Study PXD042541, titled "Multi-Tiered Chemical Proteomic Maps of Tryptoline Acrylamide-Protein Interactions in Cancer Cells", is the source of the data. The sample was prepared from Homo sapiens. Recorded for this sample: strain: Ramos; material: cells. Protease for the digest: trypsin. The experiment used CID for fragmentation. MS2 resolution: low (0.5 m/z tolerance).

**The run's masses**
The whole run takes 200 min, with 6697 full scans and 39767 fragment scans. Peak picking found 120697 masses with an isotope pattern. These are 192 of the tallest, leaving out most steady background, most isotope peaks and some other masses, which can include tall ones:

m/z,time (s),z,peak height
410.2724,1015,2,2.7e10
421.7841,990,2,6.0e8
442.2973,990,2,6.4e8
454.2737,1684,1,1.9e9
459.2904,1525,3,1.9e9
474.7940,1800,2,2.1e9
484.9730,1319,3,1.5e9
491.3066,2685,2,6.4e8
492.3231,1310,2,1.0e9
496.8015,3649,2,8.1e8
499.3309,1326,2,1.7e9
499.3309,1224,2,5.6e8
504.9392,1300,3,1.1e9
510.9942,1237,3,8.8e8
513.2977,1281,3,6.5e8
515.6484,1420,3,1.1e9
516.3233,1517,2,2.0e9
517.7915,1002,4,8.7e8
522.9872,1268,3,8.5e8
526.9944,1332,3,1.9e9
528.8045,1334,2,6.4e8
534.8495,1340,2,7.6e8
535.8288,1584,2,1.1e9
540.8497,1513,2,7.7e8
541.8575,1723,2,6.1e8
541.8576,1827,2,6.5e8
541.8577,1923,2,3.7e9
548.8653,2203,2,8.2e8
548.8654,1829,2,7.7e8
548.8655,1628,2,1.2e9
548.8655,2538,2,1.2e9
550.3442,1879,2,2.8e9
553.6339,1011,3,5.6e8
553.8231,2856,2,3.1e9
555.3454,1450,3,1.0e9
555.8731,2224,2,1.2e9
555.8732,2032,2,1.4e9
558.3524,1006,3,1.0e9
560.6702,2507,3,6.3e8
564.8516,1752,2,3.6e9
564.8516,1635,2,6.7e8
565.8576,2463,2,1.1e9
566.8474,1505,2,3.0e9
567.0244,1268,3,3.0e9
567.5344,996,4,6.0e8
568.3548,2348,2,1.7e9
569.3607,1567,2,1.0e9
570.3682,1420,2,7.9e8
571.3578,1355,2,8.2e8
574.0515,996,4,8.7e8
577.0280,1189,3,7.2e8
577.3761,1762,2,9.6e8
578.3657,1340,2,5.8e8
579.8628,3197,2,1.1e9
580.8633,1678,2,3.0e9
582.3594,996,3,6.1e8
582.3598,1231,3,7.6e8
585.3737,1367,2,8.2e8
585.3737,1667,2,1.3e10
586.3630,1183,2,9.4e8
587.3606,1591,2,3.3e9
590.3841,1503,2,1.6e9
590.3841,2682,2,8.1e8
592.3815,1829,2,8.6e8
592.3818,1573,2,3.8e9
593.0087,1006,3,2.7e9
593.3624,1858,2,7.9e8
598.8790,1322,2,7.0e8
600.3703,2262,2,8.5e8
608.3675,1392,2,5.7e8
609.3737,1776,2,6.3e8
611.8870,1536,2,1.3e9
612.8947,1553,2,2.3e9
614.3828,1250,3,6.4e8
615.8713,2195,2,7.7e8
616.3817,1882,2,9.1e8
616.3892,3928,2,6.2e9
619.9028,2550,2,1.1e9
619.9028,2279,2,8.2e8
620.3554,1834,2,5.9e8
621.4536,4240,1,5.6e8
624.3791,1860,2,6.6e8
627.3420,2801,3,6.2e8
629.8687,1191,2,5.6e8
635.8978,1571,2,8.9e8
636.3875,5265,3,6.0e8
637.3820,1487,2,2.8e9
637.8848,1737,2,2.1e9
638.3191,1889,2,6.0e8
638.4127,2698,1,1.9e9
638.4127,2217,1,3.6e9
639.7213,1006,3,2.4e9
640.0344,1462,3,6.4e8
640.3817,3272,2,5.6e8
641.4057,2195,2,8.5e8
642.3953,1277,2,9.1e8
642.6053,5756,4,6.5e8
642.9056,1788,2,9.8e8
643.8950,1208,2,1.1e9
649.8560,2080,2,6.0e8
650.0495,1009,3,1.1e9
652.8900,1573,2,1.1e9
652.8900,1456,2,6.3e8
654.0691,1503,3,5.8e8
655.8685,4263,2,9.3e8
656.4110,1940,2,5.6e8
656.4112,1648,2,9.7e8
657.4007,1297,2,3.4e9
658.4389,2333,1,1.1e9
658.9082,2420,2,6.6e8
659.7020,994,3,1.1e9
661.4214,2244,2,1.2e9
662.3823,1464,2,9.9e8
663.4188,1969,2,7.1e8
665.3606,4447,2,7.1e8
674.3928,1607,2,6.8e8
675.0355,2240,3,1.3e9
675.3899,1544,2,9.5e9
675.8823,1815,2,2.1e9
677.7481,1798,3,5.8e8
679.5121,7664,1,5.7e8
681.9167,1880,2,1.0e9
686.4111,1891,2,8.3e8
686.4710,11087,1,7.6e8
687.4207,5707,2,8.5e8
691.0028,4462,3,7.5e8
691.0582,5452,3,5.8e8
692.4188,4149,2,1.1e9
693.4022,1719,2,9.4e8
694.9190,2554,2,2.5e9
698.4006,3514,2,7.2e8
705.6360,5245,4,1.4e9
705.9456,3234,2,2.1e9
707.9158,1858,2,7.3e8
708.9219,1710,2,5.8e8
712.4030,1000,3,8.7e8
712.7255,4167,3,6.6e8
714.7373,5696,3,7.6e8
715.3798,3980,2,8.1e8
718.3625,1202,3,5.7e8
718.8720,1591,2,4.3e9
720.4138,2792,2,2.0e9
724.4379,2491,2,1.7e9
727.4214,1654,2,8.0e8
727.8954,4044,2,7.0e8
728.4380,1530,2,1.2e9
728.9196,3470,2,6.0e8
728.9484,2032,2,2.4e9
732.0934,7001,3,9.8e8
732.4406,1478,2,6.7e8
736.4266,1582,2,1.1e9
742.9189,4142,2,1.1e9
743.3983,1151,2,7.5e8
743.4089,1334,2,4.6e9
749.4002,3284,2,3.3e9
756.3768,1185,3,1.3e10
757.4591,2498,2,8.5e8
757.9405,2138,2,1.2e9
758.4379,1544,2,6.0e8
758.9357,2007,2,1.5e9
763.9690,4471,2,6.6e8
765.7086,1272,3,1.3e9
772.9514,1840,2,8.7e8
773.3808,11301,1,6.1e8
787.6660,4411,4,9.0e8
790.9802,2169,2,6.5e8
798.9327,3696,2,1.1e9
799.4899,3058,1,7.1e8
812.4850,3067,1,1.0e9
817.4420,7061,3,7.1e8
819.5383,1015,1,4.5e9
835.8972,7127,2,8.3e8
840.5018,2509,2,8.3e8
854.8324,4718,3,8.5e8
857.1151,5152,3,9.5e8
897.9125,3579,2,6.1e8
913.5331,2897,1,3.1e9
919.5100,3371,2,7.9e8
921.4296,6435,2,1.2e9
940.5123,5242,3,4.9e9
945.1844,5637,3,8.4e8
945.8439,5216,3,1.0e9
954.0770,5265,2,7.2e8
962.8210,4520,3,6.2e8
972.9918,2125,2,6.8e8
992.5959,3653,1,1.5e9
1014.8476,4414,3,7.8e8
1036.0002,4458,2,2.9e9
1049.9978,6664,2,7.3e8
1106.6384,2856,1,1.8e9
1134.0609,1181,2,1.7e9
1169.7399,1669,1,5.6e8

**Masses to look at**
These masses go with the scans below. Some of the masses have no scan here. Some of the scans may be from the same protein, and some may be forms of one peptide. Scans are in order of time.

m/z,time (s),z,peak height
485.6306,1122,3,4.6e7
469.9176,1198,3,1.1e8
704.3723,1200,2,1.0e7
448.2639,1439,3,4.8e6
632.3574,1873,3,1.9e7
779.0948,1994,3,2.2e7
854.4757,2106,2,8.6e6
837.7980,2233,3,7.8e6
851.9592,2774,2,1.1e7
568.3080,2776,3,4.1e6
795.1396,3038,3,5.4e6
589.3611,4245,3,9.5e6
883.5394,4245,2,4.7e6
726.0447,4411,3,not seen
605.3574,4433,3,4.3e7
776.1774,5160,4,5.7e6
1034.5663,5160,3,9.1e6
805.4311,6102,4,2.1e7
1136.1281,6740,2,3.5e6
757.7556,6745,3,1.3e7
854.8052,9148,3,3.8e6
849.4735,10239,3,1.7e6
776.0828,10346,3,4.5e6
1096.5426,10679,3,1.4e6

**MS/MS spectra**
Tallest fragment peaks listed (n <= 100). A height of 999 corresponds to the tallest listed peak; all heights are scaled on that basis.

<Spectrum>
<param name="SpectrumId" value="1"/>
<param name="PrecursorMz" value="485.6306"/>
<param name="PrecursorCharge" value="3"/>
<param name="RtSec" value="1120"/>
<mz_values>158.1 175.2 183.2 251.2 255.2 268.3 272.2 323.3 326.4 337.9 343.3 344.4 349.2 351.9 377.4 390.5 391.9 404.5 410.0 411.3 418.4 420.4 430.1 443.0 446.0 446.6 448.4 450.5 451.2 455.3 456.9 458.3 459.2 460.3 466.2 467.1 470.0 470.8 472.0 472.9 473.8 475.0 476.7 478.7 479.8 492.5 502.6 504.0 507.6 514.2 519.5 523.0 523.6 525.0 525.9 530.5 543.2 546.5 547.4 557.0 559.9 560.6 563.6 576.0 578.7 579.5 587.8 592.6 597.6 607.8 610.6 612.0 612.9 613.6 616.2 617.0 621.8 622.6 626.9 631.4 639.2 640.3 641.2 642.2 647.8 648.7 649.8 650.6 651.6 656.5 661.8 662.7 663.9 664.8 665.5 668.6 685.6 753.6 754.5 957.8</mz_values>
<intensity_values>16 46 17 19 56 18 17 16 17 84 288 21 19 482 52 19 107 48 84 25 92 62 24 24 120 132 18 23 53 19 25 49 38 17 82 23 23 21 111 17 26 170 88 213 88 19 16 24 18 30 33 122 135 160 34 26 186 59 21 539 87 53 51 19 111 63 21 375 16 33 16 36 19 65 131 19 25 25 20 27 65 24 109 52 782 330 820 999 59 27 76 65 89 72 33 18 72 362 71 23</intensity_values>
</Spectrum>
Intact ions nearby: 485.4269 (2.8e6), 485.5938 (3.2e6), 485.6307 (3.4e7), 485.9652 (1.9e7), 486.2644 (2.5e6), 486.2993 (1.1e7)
Peptide candidates:
1) (+304.21)-LQRPLAEAPR - 99%
Explained peaks: 557.0: b7(2+); 351.9: b3(2+); 592.6: b8(2+); 753.6: y7; 343.3: y3; 543.2: y5; 641.2: b9(2+); 418.4: b1; 685.6: b3-17; 754.5: y7 M+1; 546.5: b2; 377.4: y7(2+); 175.2: y1; 519.5: y9(2+); 656.5: y6; 456.9: b5(2+); 547.4: b2 M+1

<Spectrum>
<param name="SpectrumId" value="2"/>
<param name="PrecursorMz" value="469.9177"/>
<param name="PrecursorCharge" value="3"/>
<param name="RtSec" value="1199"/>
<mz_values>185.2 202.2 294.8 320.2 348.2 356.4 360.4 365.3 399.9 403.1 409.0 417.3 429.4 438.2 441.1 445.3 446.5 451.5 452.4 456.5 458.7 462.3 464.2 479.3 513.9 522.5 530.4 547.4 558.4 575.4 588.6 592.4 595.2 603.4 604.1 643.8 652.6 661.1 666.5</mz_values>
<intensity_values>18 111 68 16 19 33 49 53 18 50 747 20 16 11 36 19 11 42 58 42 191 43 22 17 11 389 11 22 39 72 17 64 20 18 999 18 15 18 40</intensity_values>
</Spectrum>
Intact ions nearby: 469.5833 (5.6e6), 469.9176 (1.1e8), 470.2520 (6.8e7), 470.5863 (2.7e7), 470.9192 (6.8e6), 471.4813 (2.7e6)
Peptide candidates:
1) SNYNLPMHK(+304.21) - 99%
Explained peaks: 604.1: y7(2+); 409.0: y4(2+); 522.5: y6(2+); 202.2: b2; 575.4: b5-17; 294.8: y2(2+); 592.4: b5; 365.3: b3; 360.4: y3(2+); 451.5: y1; 464.2: prec-18(3+)

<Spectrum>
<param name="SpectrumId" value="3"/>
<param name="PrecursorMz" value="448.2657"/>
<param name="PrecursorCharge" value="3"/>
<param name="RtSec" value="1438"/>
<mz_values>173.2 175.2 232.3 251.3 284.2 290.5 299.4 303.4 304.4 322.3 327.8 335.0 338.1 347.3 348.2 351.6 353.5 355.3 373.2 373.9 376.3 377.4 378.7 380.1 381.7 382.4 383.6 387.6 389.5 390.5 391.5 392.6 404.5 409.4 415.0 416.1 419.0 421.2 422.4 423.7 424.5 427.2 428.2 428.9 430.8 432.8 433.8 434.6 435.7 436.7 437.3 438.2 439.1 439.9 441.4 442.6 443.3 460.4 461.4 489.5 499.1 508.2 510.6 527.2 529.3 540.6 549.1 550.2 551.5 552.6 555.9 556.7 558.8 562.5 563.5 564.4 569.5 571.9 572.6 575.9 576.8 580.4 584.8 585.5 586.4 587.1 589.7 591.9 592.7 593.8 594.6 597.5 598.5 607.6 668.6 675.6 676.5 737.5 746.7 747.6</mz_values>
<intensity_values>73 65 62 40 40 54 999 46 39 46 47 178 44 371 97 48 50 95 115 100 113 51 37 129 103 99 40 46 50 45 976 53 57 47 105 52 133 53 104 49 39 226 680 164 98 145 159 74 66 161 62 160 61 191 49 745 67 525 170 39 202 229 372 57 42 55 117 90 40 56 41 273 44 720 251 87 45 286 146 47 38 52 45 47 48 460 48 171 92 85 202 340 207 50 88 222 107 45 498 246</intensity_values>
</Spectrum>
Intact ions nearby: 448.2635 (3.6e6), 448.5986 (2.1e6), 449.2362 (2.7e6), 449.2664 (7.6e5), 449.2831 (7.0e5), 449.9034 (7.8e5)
Peptide candidates:
1) (+304.21)-AADLAHITAR - 99%
Explained peaks: 299.4: y5(2+); 391.5: y7(2+); 562.5: b3; 460.4: y4; 746.7: b5; 347.3: y3; 597.5: y5; 563.5: b3 M+1; 747.6: b5 M+1; 675.6: b4; 499.1: b7(2+); 335.0: y6(2+); 461.4: y4 M+1; 376.3: b1; 676.5: b4 M+1; 373.9: b5(2+); 668.6: y6; 175.2: y1

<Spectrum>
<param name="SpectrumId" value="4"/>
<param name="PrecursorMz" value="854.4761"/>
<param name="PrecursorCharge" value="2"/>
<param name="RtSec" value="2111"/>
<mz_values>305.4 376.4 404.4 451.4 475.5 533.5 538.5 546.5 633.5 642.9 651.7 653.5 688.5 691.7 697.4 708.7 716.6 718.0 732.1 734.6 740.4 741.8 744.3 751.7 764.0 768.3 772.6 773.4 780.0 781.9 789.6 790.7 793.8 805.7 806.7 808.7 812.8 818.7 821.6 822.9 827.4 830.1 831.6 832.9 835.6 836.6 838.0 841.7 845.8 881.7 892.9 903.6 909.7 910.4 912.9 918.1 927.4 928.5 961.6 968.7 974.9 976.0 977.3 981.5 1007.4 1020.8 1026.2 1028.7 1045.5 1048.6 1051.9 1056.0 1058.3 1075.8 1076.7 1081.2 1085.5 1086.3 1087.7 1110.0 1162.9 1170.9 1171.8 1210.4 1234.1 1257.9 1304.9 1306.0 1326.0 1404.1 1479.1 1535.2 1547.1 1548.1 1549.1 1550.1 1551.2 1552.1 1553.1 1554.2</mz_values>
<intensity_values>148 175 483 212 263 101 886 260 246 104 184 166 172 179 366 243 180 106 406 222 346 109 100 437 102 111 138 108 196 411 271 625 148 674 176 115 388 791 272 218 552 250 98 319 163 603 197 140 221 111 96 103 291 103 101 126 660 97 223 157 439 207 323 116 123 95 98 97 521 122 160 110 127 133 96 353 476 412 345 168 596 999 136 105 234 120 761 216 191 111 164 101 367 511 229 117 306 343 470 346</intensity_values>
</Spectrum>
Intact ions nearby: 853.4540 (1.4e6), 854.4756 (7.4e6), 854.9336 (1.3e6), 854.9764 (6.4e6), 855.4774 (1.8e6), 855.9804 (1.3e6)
Peptide candidates:
1) (+304.21)-VAASTFSSDSK(+304.21) - 99%
Explained peaks: 1170.9: b9; 538.5: y2; 1304.9: y10; 1162.9: y8; 827.4: y5; 404.4: b1; 974.9: y6; 740.4: y4; 475.5: b2; 546.5: b3; 633.5: b4; 734.6: b5; 845.8: prec-18(2+); 1306.0: y10 M+1; 451.4: y1; 976.0: y6 M+1; 716.6: b5-18; 376.4: a1; 653.5: y3; 968.7: b7; 1171.8: b9 M+1; 1075.8: y7; 1257.9: b10; 881.7: b6; 1056.0: b8; 1076.7: y7 M+1

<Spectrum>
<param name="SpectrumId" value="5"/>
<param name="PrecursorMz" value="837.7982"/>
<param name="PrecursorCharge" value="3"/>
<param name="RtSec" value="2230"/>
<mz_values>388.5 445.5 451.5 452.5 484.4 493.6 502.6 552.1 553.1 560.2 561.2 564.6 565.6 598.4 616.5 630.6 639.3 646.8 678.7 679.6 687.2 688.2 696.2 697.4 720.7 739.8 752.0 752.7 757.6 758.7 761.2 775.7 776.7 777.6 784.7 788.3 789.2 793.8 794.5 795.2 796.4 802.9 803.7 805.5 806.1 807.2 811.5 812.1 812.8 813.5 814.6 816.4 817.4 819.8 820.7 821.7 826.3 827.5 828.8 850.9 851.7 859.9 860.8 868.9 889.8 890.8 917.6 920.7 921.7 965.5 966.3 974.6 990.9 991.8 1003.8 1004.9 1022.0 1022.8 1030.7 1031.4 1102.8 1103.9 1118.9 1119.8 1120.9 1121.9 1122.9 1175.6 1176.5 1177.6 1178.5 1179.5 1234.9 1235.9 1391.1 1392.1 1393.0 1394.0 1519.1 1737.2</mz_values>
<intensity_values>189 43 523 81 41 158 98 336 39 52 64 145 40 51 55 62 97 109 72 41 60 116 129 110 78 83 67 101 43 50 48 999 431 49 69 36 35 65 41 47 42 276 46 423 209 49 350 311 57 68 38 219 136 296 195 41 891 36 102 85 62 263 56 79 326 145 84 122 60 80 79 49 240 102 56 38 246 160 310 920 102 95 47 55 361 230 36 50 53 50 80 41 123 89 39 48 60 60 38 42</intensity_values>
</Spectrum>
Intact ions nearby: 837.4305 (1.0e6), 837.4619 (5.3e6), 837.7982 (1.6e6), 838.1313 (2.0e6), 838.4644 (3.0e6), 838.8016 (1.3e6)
Peptide candidates:
1) (+304.21)-TQADVTTVNGTQTNPNIK(+304.21) isolated at M+1 - 90%
Explained peaks: 775.7: y4; 451.5: y1; 776.7: y4 M+1; 1120.9: b8; 811.5: b13(2+); 889.8: y5; 1030.7: b17(2+); 819.8: b5; 802.9: b13-18(2+); 859.9: b14-18(2+); 1022.0: b17-18(2+); 990.9: y6; 1121.9: b8 M+1; 820.7: b5 M+1; 388.5: y4(2+); 564.6: y2; 890.8: y5 M+1; 696.2: y10(2+); 1234.9: b9; 920.7: b6; 688.2: b11-18(2+); 646.8: b10(2+); 991.8: y6 M+1; 1102.8: b8-18; 639.3: y9(2+); 1235.9: b9 M+1; 452.5: y1 M+1; 868.9: b14(2+); 720.7: b4; 678.7: y3; 1394.0: b11 M+1; 921.7: b6 M+1; 1393.0: b11; 1003.8: b7-18; 560.2: y7(2+); 758.7: y4-17; 761.2: b12(2+); 1118.9: y7; 445.5: y5(2+); 679.6: y3 M+1; 565.6: y2 M+1; 1391.1: y10; 1004.9: b7-18 M+1

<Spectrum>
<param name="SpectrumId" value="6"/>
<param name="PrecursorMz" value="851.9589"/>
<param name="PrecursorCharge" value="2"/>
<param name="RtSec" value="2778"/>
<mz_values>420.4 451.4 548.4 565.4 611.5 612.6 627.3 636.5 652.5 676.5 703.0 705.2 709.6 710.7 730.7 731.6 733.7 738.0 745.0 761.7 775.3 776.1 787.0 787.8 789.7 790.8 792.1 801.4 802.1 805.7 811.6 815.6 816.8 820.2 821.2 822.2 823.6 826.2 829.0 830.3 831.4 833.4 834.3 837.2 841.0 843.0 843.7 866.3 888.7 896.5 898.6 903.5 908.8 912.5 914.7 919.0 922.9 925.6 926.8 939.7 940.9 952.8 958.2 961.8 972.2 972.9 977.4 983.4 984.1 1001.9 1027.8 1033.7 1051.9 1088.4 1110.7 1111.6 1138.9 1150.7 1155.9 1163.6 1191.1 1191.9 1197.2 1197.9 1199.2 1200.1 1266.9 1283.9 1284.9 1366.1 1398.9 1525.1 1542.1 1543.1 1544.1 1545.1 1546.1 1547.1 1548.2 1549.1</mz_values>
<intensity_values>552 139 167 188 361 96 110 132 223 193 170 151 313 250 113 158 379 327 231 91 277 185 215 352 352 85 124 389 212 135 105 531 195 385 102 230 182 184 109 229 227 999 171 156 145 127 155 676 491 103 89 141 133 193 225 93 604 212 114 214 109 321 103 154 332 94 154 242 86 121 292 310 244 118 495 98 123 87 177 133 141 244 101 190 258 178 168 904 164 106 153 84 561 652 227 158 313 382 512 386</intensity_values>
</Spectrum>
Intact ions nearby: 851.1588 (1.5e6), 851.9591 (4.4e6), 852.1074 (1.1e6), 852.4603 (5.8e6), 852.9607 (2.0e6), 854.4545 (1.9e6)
Peptide candidates:
1) (+304.21)-DQQLVYSAGVYR - 99%
Explained peaks: 1283.9: y11; 420.4: b1; 815.6: y7; 888.7: b5; 789.7: b4; 1033.7: b6-18; 1027.8: y9; 914.7: y8; 652.5: y6; 816.8: y7 M+1; 676.5: b3; 565.4: y5; 1155.9: y10; 1266.9: b9; 548.4: b2; 1284.9: y11 M+1; 843.0: prec-18(2+); 761.7: a4; 790.8: b4 M+1

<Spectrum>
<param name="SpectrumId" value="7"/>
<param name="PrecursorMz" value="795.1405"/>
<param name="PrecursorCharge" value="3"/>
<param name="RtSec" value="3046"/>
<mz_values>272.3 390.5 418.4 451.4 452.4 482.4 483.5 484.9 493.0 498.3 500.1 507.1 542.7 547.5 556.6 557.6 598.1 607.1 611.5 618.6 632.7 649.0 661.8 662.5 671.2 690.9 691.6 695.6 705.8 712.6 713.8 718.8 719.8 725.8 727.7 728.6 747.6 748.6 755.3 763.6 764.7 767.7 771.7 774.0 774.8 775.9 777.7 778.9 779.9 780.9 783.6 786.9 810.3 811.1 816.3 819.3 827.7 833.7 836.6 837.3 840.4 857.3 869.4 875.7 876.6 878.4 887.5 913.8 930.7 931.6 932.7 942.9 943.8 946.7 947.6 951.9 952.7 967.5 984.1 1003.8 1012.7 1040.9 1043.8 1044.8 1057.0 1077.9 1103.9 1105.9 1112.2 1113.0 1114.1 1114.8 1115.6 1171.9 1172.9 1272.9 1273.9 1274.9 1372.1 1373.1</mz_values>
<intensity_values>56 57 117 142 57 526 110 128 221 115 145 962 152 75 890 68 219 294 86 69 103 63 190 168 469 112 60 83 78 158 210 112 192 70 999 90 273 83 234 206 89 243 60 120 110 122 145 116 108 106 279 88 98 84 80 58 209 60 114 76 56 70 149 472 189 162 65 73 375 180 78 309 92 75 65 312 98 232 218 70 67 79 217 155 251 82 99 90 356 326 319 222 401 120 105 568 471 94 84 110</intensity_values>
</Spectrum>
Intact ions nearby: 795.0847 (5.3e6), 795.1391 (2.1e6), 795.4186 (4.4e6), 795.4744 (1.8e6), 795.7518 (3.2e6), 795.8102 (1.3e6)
Peptide candidates:
1) (+304.21)-IASQELGPAVDK(+304.21)DK(+304.21) - 90%
Explained peaks: 607.1: y5(2+); 967.5: b13(2+); 719.8: y8(2+); 500.1: y3(2+); 451.4: y1; 775.9: y9(2+); 418.4: b1; 690.9: y7(2+); 632.7: y12(3+); 946.7: b6; 1003.8: b7; 833.7: b5; 452.4: y1 M+1; 390.5: a1; 840.4: y10(2+)

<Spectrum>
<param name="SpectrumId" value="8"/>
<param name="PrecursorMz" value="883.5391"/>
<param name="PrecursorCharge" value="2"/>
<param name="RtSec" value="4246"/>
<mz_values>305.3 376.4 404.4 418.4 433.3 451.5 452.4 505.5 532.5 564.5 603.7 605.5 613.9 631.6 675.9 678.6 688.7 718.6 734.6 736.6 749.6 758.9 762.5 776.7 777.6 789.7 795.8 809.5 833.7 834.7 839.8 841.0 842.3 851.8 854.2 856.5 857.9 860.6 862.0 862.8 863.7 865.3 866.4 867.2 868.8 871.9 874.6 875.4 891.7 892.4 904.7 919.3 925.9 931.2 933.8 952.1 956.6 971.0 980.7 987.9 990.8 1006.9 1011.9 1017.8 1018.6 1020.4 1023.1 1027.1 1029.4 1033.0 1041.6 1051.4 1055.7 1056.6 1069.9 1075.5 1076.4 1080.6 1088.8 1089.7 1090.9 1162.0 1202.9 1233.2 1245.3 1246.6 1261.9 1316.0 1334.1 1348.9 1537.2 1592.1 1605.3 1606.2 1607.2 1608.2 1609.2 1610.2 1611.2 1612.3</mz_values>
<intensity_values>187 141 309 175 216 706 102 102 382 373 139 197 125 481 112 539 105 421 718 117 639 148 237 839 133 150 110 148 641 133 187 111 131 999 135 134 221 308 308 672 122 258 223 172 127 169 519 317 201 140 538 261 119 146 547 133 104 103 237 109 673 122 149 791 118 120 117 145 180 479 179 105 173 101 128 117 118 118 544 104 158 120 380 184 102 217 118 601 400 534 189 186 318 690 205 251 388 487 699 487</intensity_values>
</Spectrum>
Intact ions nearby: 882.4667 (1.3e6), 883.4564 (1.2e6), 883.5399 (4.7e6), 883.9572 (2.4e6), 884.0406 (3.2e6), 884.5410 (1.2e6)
Peptide candidates:
1) (+304.21)-QTAEVALANLK(+304.21) - 99%
Explained peaks: 1017.8: b7; 734.6: b4; 451.5: y1; 862.8: y5; 833.7: b5; 749.6: y4; 1316.0: b10; 933.8: y6; 1088.8: b8; 678.6: y3; 904.7: b6; 874.6: prec-18(2+); 1033.0: y7; 1334.1: y10; 1202.9: b9; 564.5: y2; 433.3: b1; 605.5: b3; 834.7: b5 M+1; 863.7: y5 M+1; 1162.0: y8; 1018.6: b7 M+1; 1089.7: b8 M+1; 452.4: y1 M+1

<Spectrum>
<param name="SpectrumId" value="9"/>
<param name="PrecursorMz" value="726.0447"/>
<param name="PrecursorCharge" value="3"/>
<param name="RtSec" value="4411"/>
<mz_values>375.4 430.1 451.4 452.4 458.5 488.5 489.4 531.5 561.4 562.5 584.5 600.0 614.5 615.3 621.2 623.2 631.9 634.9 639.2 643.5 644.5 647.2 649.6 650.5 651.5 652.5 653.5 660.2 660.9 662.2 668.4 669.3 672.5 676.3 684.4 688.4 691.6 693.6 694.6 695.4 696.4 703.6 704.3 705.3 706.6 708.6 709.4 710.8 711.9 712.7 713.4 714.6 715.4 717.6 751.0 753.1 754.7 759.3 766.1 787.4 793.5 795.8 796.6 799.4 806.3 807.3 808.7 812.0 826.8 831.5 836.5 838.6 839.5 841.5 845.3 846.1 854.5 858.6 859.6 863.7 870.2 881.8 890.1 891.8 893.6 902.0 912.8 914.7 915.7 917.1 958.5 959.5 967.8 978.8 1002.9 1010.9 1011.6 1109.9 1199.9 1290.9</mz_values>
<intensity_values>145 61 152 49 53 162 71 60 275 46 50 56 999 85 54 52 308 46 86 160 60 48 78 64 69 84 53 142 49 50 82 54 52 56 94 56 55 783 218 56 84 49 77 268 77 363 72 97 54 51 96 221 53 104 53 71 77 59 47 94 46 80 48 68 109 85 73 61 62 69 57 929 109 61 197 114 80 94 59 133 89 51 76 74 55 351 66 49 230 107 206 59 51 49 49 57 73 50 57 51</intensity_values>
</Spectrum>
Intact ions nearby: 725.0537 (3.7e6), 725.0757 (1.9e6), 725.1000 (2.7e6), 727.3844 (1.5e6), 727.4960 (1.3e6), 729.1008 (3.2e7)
Peptide candidates:
1) (+304.21)-AGQPEAGPWSC(+57.02)SGVILSR - 99%
Explained peaks: 561.4: b3; 915.7: b7; 714.6: y7-17 or b11-18(2+); 958.5: b16(2+); 845.3: b14(2+); 488.5: y4; 643.5: b10(2+); 375.4: y3; 660.2: y12(2+); 863.7: y16-18(2+); 787.4: b5; 858.6: b6; 808.7: y15(2+); 489.4: y4 M+1; 859.6: b6 M+1; 978.8: y9; 562.5: b3 M+1

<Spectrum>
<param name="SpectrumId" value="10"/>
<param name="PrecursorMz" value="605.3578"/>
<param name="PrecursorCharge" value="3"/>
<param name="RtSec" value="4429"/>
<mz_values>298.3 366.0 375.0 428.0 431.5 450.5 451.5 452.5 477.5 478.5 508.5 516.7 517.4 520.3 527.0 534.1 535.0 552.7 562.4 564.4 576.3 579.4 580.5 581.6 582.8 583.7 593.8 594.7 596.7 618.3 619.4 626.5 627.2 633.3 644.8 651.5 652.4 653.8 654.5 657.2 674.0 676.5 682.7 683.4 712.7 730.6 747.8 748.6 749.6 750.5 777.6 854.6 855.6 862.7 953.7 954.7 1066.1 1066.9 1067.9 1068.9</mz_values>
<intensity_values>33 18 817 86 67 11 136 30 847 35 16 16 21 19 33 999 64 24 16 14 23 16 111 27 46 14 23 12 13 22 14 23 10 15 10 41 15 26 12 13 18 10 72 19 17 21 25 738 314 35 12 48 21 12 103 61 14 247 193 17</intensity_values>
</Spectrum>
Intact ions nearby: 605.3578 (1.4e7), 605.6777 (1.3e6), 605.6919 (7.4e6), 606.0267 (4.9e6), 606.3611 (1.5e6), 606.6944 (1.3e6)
Peptide candidates:
1) (+304.21)-DTVYAVIPAEK(+304.21) - 99%
Explained peaks: 534.1: b7(2+); 477.5: b6(2+); 375.0: y4(2+); 748.6: y4; 749.6: y4 M+1; 1066.9: b7; 1067.9: b7 M+1; 451.5: y1; 580.5: y2; 953.7: b6; 428.0: b5(2+); 682.7: b10(2+); 431.5: y5(2+); 954.7: b6 M+1; 854.6: b5; 651.5: y3; 452.5: y1 M+1; 581.6: y2 M+1; 855.6: b5 M+1; 730.6: y4-18; 652.4: y3 M+1

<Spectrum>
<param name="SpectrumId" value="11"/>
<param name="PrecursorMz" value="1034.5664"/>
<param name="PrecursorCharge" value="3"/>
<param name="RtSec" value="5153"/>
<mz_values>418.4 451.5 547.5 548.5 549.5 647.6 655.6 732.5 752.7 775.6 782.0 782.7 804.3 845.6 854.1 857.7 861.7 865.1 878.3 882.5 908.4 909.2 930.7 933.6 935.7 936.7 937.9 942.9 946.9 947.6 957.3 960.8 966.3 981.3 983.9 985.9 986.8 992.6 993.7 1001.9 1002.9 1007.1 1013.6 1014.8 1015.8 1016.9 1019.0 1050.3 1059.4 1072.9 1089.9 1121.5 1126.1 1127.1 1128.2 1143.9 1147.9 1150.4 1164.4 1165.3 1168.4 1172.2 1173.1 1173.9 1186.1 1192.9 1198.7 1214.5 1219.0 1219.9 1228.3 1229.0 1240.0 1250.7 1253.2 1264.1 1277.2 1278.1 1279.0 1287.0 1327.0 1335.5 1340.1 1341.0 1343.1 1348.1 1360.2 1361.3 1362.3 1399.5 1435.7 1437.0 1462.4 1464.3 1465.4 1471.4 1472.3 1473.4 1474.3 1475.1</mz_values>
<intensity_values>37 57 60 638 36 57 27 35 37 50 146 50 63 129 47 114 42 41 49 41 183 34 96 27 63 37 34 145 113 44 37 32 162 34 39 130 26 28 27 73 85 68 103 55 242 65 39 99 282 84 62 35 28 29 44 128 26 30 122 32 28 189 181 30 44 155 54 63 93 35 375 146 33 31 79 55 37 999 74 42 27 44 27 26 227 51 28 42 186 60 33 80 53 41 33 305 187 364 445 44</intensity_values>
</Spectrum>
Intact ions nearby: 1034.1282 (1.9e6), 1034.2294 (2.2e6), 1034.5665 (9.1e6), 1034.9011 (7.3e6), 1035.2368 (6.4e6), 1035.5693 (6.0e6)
Peptide candidates:
1) (+304.21)-LGQEEVEEERGPAMAVSPLGAVPK(+304.21) - 99%
Explained peaks: 1278.1: b22(2+); 548.5: y2; 1228.3: b21(2+); 1059.4: b17(2+); 1015.8: b16(2+); 1343.1: y23(2+); 966.3: b15(2+); 1192.9: b20(2+); 942.9: y16(2+); 985.9: y7; 1164.4: b19(2+); 1050.3: b17-18(2+); 930.7: b14(2+); 1219.0: b8; 1072.9: y8; 647.6: y3; 451.5: y1; 775.6: y5; 878.3: y15(2+); 861.7: b5; 865.1: b13(2+); 418.4: b1; 549.5: y2 M+1; 732.5: b4; 1121.5: y19(2+); 1219.9: b8 M+1; 960.8: b6; 986.8: y7 M+1

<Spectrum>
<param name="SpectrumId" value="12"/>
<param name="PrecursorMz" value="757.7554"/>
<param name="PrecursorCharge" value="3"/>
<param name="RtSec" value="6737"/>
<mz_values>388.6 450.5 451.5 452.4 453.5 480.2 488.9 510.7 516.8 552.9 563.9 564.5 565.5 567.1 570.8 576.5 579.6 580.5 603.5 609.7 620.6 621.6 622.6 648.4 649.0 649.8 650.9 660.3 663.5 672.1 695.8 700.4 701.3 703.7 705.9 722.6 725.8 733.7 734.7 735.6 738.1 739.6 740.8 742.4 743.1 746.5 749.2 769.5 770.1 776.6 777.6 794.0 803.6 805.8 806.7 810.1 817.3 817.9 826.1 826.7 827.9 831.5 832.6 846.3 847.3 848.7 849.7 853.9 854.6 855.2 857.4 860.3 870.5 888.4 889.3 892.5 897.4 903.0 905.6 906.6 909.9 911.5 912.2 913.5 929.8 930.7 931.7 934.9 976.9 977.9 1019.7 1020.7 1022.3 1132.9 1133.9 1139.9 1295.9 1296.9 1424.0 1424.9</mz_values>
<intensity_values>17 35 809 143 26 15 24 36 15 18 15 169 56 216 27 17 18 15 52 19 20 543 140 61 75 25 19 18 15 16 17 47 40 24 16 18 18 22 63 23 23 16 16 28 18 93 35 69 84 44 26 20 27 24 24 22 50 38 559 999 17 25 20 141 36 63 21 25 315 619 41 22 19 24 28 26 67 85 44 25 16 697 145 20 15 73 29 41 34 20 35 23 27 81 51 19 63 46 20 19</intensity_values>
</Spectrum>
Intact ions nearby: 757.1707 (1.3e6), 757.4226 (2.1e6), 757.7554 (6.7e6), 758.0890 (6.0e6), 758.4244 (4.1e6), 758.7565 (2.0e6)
Peptide candidates:
1) (+304.21)-DQDIENLYQNLGIK(+304.21) - 99%
Explained peaks: 451.5: y1; 911.5: b13(2+); 826.1: b11(2+); 621.6: y3; 854.6: b12(2+); 567.1: b7(2+); 564.5: y2; 452.4: y1 M+1; 622.6: y3 M+1; 1132.9: b7; 1295.9: b8; 734.7: y4; 848.7: y5; 565.5: y2 M+1; 1133.9: b7 M+1; 1296.9: b8 M+1; 776.6: b4; 905.6: b5; 1019.7: b6; 976.9: y6; 777.6: b4 M+1; 906.6: b5 M+1; 735.6: y4 M+1; 1020.7: b6 M+1; 849.7: y5 M+1; 977.9: y6 M+1

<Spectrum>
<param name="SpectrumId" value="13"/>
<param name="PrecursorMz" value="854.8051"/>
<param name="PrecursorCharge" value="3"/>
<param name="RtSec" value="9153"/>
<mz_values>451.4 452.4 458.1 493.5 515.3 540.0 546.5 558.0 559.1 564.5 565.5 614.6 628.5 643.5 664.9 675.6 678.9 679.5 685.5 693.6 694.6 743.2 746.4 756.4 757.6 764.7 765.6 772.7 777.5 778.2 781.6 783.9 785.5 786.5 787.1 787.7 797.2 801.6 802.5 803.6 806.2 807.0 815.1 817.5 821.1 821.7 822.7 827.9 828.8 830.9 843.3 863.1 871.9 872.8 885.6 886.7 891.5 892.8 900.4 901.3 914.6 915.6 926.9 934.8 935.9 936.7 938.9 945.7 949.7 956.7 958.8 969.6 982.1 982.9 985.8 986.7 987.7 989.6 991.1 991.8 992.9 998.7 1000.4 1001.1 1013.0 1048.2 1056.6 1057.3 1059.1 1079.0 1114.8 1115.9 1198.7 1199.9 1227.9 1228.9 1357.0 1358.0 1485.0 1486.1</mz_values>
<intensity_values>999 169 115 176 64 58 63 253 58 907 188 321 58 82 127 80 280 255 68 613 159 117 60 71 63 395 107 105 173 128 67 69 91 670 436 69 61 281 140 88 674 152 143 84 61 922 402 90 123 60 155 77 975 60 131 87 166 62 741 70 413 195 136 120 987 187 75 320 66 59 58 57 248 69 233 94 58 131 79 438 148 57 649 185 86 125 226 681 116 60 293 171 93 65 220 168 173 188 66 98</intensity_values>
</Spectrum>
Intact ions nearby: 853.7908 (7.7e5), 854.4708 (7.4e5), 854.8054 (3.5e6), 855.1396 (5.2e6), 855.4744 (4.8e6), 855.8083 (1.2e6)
Peptide candidates:
1) (+304.21)-YM(+15.99)SVIAELEQSGLGAELK(+304.21) - 99%
Explained peaks: 451.4: y1; 935.9: b15(2+); 871.9: b13(2+); 821.7: y5; 564.5: y2; 900.4: b14(2+); 806.2: b12-18(2+); 786.5: b11(2+); 1000.4: b16(2+); 693.6: y3; 991.8: y7; 914.6: b5; 822.7: y5 M+1; 764.7: y4; 614.6: b8(2+); 1114.8: b7; 801.6: b4; 678.9: b9(2+); 985.8: b6; 1056.6: b17(2+); 1227.9: b8; 915.6: b5 M+1; 565.5: y2 M+1; 777.5: b11-18(2+); 1357.0: b9; 1115.9: b7 M+1; 452.4: y1 M+1; 1228.9: b8 M+1; 694.6: y3 M+1; 992.9: y7 M+1; 815.1: b12(2+); 802.5: b4 M+1; 934.8: y6; 743.2: b10(2+); 765.6: y4 M+1; 986.7: b6 M+1; 675.6: y3-18; 1485.0: b10; 546.5: y2-18; 1079.0: y8; 540.0: y8(2+)

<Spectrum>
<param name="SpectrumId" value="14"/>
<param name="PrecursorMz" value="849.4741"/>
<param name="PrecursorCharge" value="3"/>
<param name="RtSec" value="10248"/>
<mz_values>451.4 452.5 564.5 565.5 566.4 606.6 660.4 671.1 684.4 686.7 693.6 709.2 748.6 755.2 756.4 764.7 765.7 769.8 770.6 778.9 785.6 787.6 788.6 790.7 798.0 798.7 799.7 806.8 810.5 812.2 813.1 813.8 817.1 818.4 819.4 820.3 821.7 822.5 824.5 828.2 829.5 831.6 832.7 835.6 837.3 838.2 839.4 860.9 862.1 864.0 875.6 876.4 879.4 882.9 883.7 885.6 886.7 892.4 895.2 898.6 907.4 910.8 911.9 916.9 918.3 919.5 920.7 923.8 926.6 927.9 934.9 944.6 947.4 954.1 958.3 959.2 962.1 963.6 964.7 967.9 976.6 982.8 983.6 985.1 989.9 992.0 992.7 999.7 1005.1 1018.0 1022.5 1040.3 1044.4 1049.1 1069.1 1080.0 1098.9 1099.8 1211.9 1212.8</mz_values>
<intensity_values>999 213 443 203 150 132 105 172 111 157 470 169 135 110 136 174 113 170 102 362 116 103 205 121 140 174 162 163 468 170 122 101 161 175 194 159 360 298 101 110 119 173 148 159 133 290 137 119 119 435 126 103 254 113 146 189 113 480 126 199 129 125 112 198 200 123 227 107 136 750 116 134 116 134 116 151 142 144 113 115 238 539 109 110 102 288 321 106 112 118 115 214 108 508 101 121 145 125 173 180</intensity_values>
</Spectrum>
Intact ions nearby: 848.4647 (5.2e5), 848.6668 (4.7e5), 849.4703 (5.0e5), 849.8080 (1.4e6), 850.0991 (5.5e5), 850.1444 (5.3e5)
Relative to scan 13, this peptide measures about 15.99 Da lighter. Recurring here: scan 13's y1, y2, y3, y4 and y5. Shifted by that mass, divided by the ion's charge: that scan's b4 to 785.6, b5 to 898.6, b9(2+) to 671.1, b11(2+) to 778.9, b14(2+) to 892.4.
Peptide candidates:
1) (+304.21)-YMSVIAELEQSGLGAELK(+304.21) - 99%
Explained peaks: 451.4: y1; 927.9: b15(2+); 892.4: b14(2+); 693.6: y3; 564.5: y2; 778.9: b11(2+); 821.7: y5; 452.5: y1 M+1; 565.5: y2 M+1; 898.6: b5; 764.7: y4; 671.1: b9(2+); 785.6: b4

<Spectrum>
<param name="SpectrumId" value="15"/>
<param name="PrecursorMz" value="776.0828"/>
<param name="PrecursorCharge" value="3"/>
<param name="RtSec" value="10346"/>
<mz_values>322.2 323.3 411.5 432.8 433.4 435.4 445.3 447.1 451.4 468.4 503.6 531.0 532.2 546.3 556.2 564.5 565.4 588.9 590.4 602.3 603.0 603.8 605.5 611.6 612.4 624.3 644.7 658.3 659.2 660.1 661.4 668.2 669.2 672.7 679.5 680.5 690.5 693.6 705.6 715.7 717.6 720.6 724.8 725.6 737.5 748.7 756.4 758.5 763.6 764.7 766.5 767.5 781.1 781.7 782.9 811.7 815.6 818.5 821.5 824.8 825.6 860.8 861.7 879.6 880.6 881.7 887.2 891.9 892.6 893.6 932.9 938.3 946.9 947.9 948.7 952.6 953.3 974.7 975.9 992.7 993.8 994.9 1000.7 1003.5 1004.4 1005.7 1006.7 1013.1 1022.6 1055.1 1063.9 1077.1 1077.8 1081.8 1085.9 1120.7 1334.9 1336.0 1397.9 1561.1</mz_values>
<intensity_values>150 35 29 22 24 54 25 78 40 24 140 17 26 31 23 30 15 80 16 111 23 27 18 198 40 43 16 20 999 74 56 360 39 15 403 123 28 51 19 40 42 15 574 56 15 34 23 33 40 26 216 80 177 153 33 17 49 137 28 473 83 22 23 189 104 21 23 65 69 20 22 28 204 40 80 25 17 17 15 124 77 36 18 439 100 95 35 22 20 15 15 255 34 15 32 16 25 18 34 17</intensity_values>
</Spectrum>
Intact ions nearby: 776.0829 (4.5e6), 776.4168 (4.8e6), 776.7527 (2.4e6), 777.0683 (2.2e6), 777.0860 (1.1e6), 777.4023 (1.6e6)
Peptide candidates:
1) (+304.21)-ANEAMAIDTLLISDELFR - 99%
Explained peaks: 659.2: b10-18(2+); 724.8: b11(2+); 824.8: b13(2+); 1003.5: b16(2+); 679.5: y5; 668.2: b10(2+); 766.5: y6; 946.9: b15(2+); 611.6: b9(2+); 879.6: y7; 781.1: b12(2+); 322.2: y2; 503.6: b7(2+); 992.7: y8; 680.5: y5 M+1; 602.3: b9-18(2+) or b3-17; 880.6: y7 M+1; 1005.7: b7; 767.5: y6 M+1; 993.8: y8 M+1; 892.6: b6; 435.4: y3; 815.6: b13-18(2+); 1006.7: b7 M+1; 564.5: y4; 690.5: b4; 821.5: b5; 1334.9: b10; 893.6: b6 M+1; 1336.0: b10 M+1; 1120.7: b8; 565.4: y4 M+1

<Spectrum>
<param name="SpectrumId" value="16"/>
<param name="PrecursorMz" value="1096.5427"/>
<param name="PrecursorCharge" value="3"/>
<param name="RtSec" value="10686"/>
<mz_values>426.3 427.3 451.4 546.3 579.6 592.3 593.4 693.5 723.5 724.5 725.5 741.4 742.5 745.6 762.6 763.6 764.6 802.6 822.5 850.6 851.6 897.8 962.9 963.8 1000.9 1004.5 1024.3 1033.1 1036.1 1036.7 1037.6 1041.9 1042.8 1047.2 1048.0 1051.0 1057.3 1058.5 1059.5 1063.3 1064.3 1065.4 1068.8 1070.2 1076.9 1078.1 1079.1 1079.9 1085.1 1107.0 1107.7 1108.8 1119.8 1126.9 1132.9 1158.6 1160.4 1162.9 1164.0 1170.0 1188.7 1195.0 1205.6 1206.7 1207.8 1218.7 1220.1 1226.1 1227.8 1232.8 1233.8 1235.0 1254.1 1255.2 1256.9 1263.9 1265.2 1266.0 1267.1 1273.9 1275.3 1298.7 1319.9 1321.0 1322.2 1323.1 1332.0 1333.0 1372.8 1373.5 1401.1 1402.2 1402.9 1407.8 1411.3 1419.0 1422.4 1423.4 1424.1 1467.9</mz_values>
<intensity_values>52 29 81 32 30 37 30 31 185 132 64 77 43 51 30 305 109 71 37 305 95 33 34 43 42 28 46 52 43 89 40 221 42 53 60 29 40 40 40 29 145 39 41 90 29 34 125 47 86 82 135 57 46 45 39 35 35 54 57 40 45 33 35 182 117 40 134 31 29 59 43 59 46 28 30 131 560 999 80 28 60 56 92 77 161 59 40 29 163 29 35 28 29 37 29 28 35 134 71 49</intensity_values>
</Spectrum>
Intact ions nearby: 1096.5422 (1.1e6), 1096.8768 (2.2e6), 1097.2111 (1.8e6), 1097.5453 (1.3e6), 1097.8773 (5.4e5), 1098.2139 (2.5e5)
Peptide candidates:
1) (+42.01)-MDSVAFEDVAVNFTQEEWALLSPSQK(+304.21) - 99%
Explained peaks: 763.6: y4; 850.6: y5; 1041.9: y15(2+); 1206.7: b11; 1107.7: b10; 1207.8: b11 M+1; 764.6: y4 M+1; 851.6: y5 M+1; 1036.7: b9; 451.4: y1; 1108.8: b10 M+1; 745.6: y4-18; 1467.9: b13; 1188.7: b11-18; 1126.9: y17(2+); 963.8: y6; 1037.6: b9 M+1; 822.5: b7; 546.3: b5; 693.5: b6; 579.6: y2; 1076.9: y7

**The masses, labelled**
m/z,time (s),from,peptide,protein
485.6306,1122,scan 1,(+304.21)-LQRPLAEAPR,TYSND1
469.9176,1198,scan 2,SNYNLPMHK(+304.21),RPL4
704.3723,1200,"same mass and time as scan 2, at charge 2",SNYNLPMHK(+304.21),RPL4
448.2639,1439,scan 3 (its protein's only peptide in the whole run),(+304.21)-AADLAHITAR,CDT1 (rests on one peptide)
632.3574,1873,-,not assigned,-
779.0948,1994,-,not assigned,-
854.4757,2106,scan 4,(+304.21)-VAASTFSSDSK(+304.21),UTP18
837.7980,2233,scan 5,(+304.21)-TQADVTTVNGTQTNPNIK(+304.21) isolated at M+1,CKAP2L
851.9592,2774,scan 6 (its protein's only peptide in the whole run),(+304.21)-DQQLVYSAGVYR,ANAPC2 (rests on one peptide)
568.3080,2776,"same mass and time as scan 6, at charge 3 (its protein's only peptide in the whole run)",(+304.21)-DQQLVYSAGVYR,ANAPC2 (rests on one peptide)
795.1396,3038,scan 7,(+304.21)-IASQELGPAVDK(+304.21)DK(+304.21),BICD2
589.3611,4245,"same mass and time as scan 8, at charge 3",(+304.21)-QTAEVALANLK(+304.21),BICD2 (or a close relative)
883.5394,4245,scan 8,(+304.21)-QTAEVALANLK(+304.21),BICD2 (or a close relative)
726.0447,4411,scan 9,(+304.21)-AGQPEAGPWSC(+57.02)SGVILSR,TYSND1
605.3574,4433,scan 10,(+304.21)-DTVYAVIPAEK(+304.21),ATPAF1
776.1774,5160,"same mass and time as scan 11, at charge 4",(+304.21)-LGQEEVEEERGPAMAVSPLGAVPK(+304.21),TYSND1
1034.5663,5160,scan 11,(+304.21)-LGQEEVEEERGPAMAVSPLGAVPK(+304.21),TYSND1
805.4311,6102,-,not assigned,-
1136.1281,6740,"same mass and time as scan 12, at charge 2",(+304.21)-DQDIENLYQNLGIK(+304.21),ZNF101
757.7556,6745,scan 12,(+304.21)-DQDIENLYQNLGIK(+304.21),ZNF101
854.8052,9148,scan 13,(+304.21)-YM(+15.99)SVIAELEQSGLGAELK(+304.21),ATPAF1
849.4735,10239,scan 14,(+304.21)-YMSVIAELEQSGLGAELK(+304.21),ATPAF1
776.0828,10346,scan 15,(+304.21)-ANEAMAIDTLLISDELFR,PELO
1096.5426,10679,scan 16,(+42.01)-MDSVAFEDVAVNFTQEEWALLSPSQK(+304.21),ZNF101

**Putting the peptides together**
- Scans 1, 9 and 11: 3 peptides of Peroxisomal leader peptide-processing protease (TYSND1, Q2T9J0). These scans cover residues 24-41, 192-215 and 554-563 of its 566 residues.
- Scans 7 and 8: 2 peptides of Protein bicaudal D homolog 2 (BICD2, Q8TD16). These scans cover residues 656-669 and 702-712 of its 824 residues. 1 of the peptides could also come from a close relative.
- Scans 10, 13 and 14: 2 peptides of ATP synthase mitochondrial F1 complex assembly factor 1 (ATPAF1, Q5TC12). These scans cover residues 173-183 and 303-320 of its 328 residues.
- Scans 12 and 16: 2 peptides of Zinc finger protein 101 (ZNF101, Q8IZC7). These scans cover residues 1-26 and 49-62 of its 436 residues.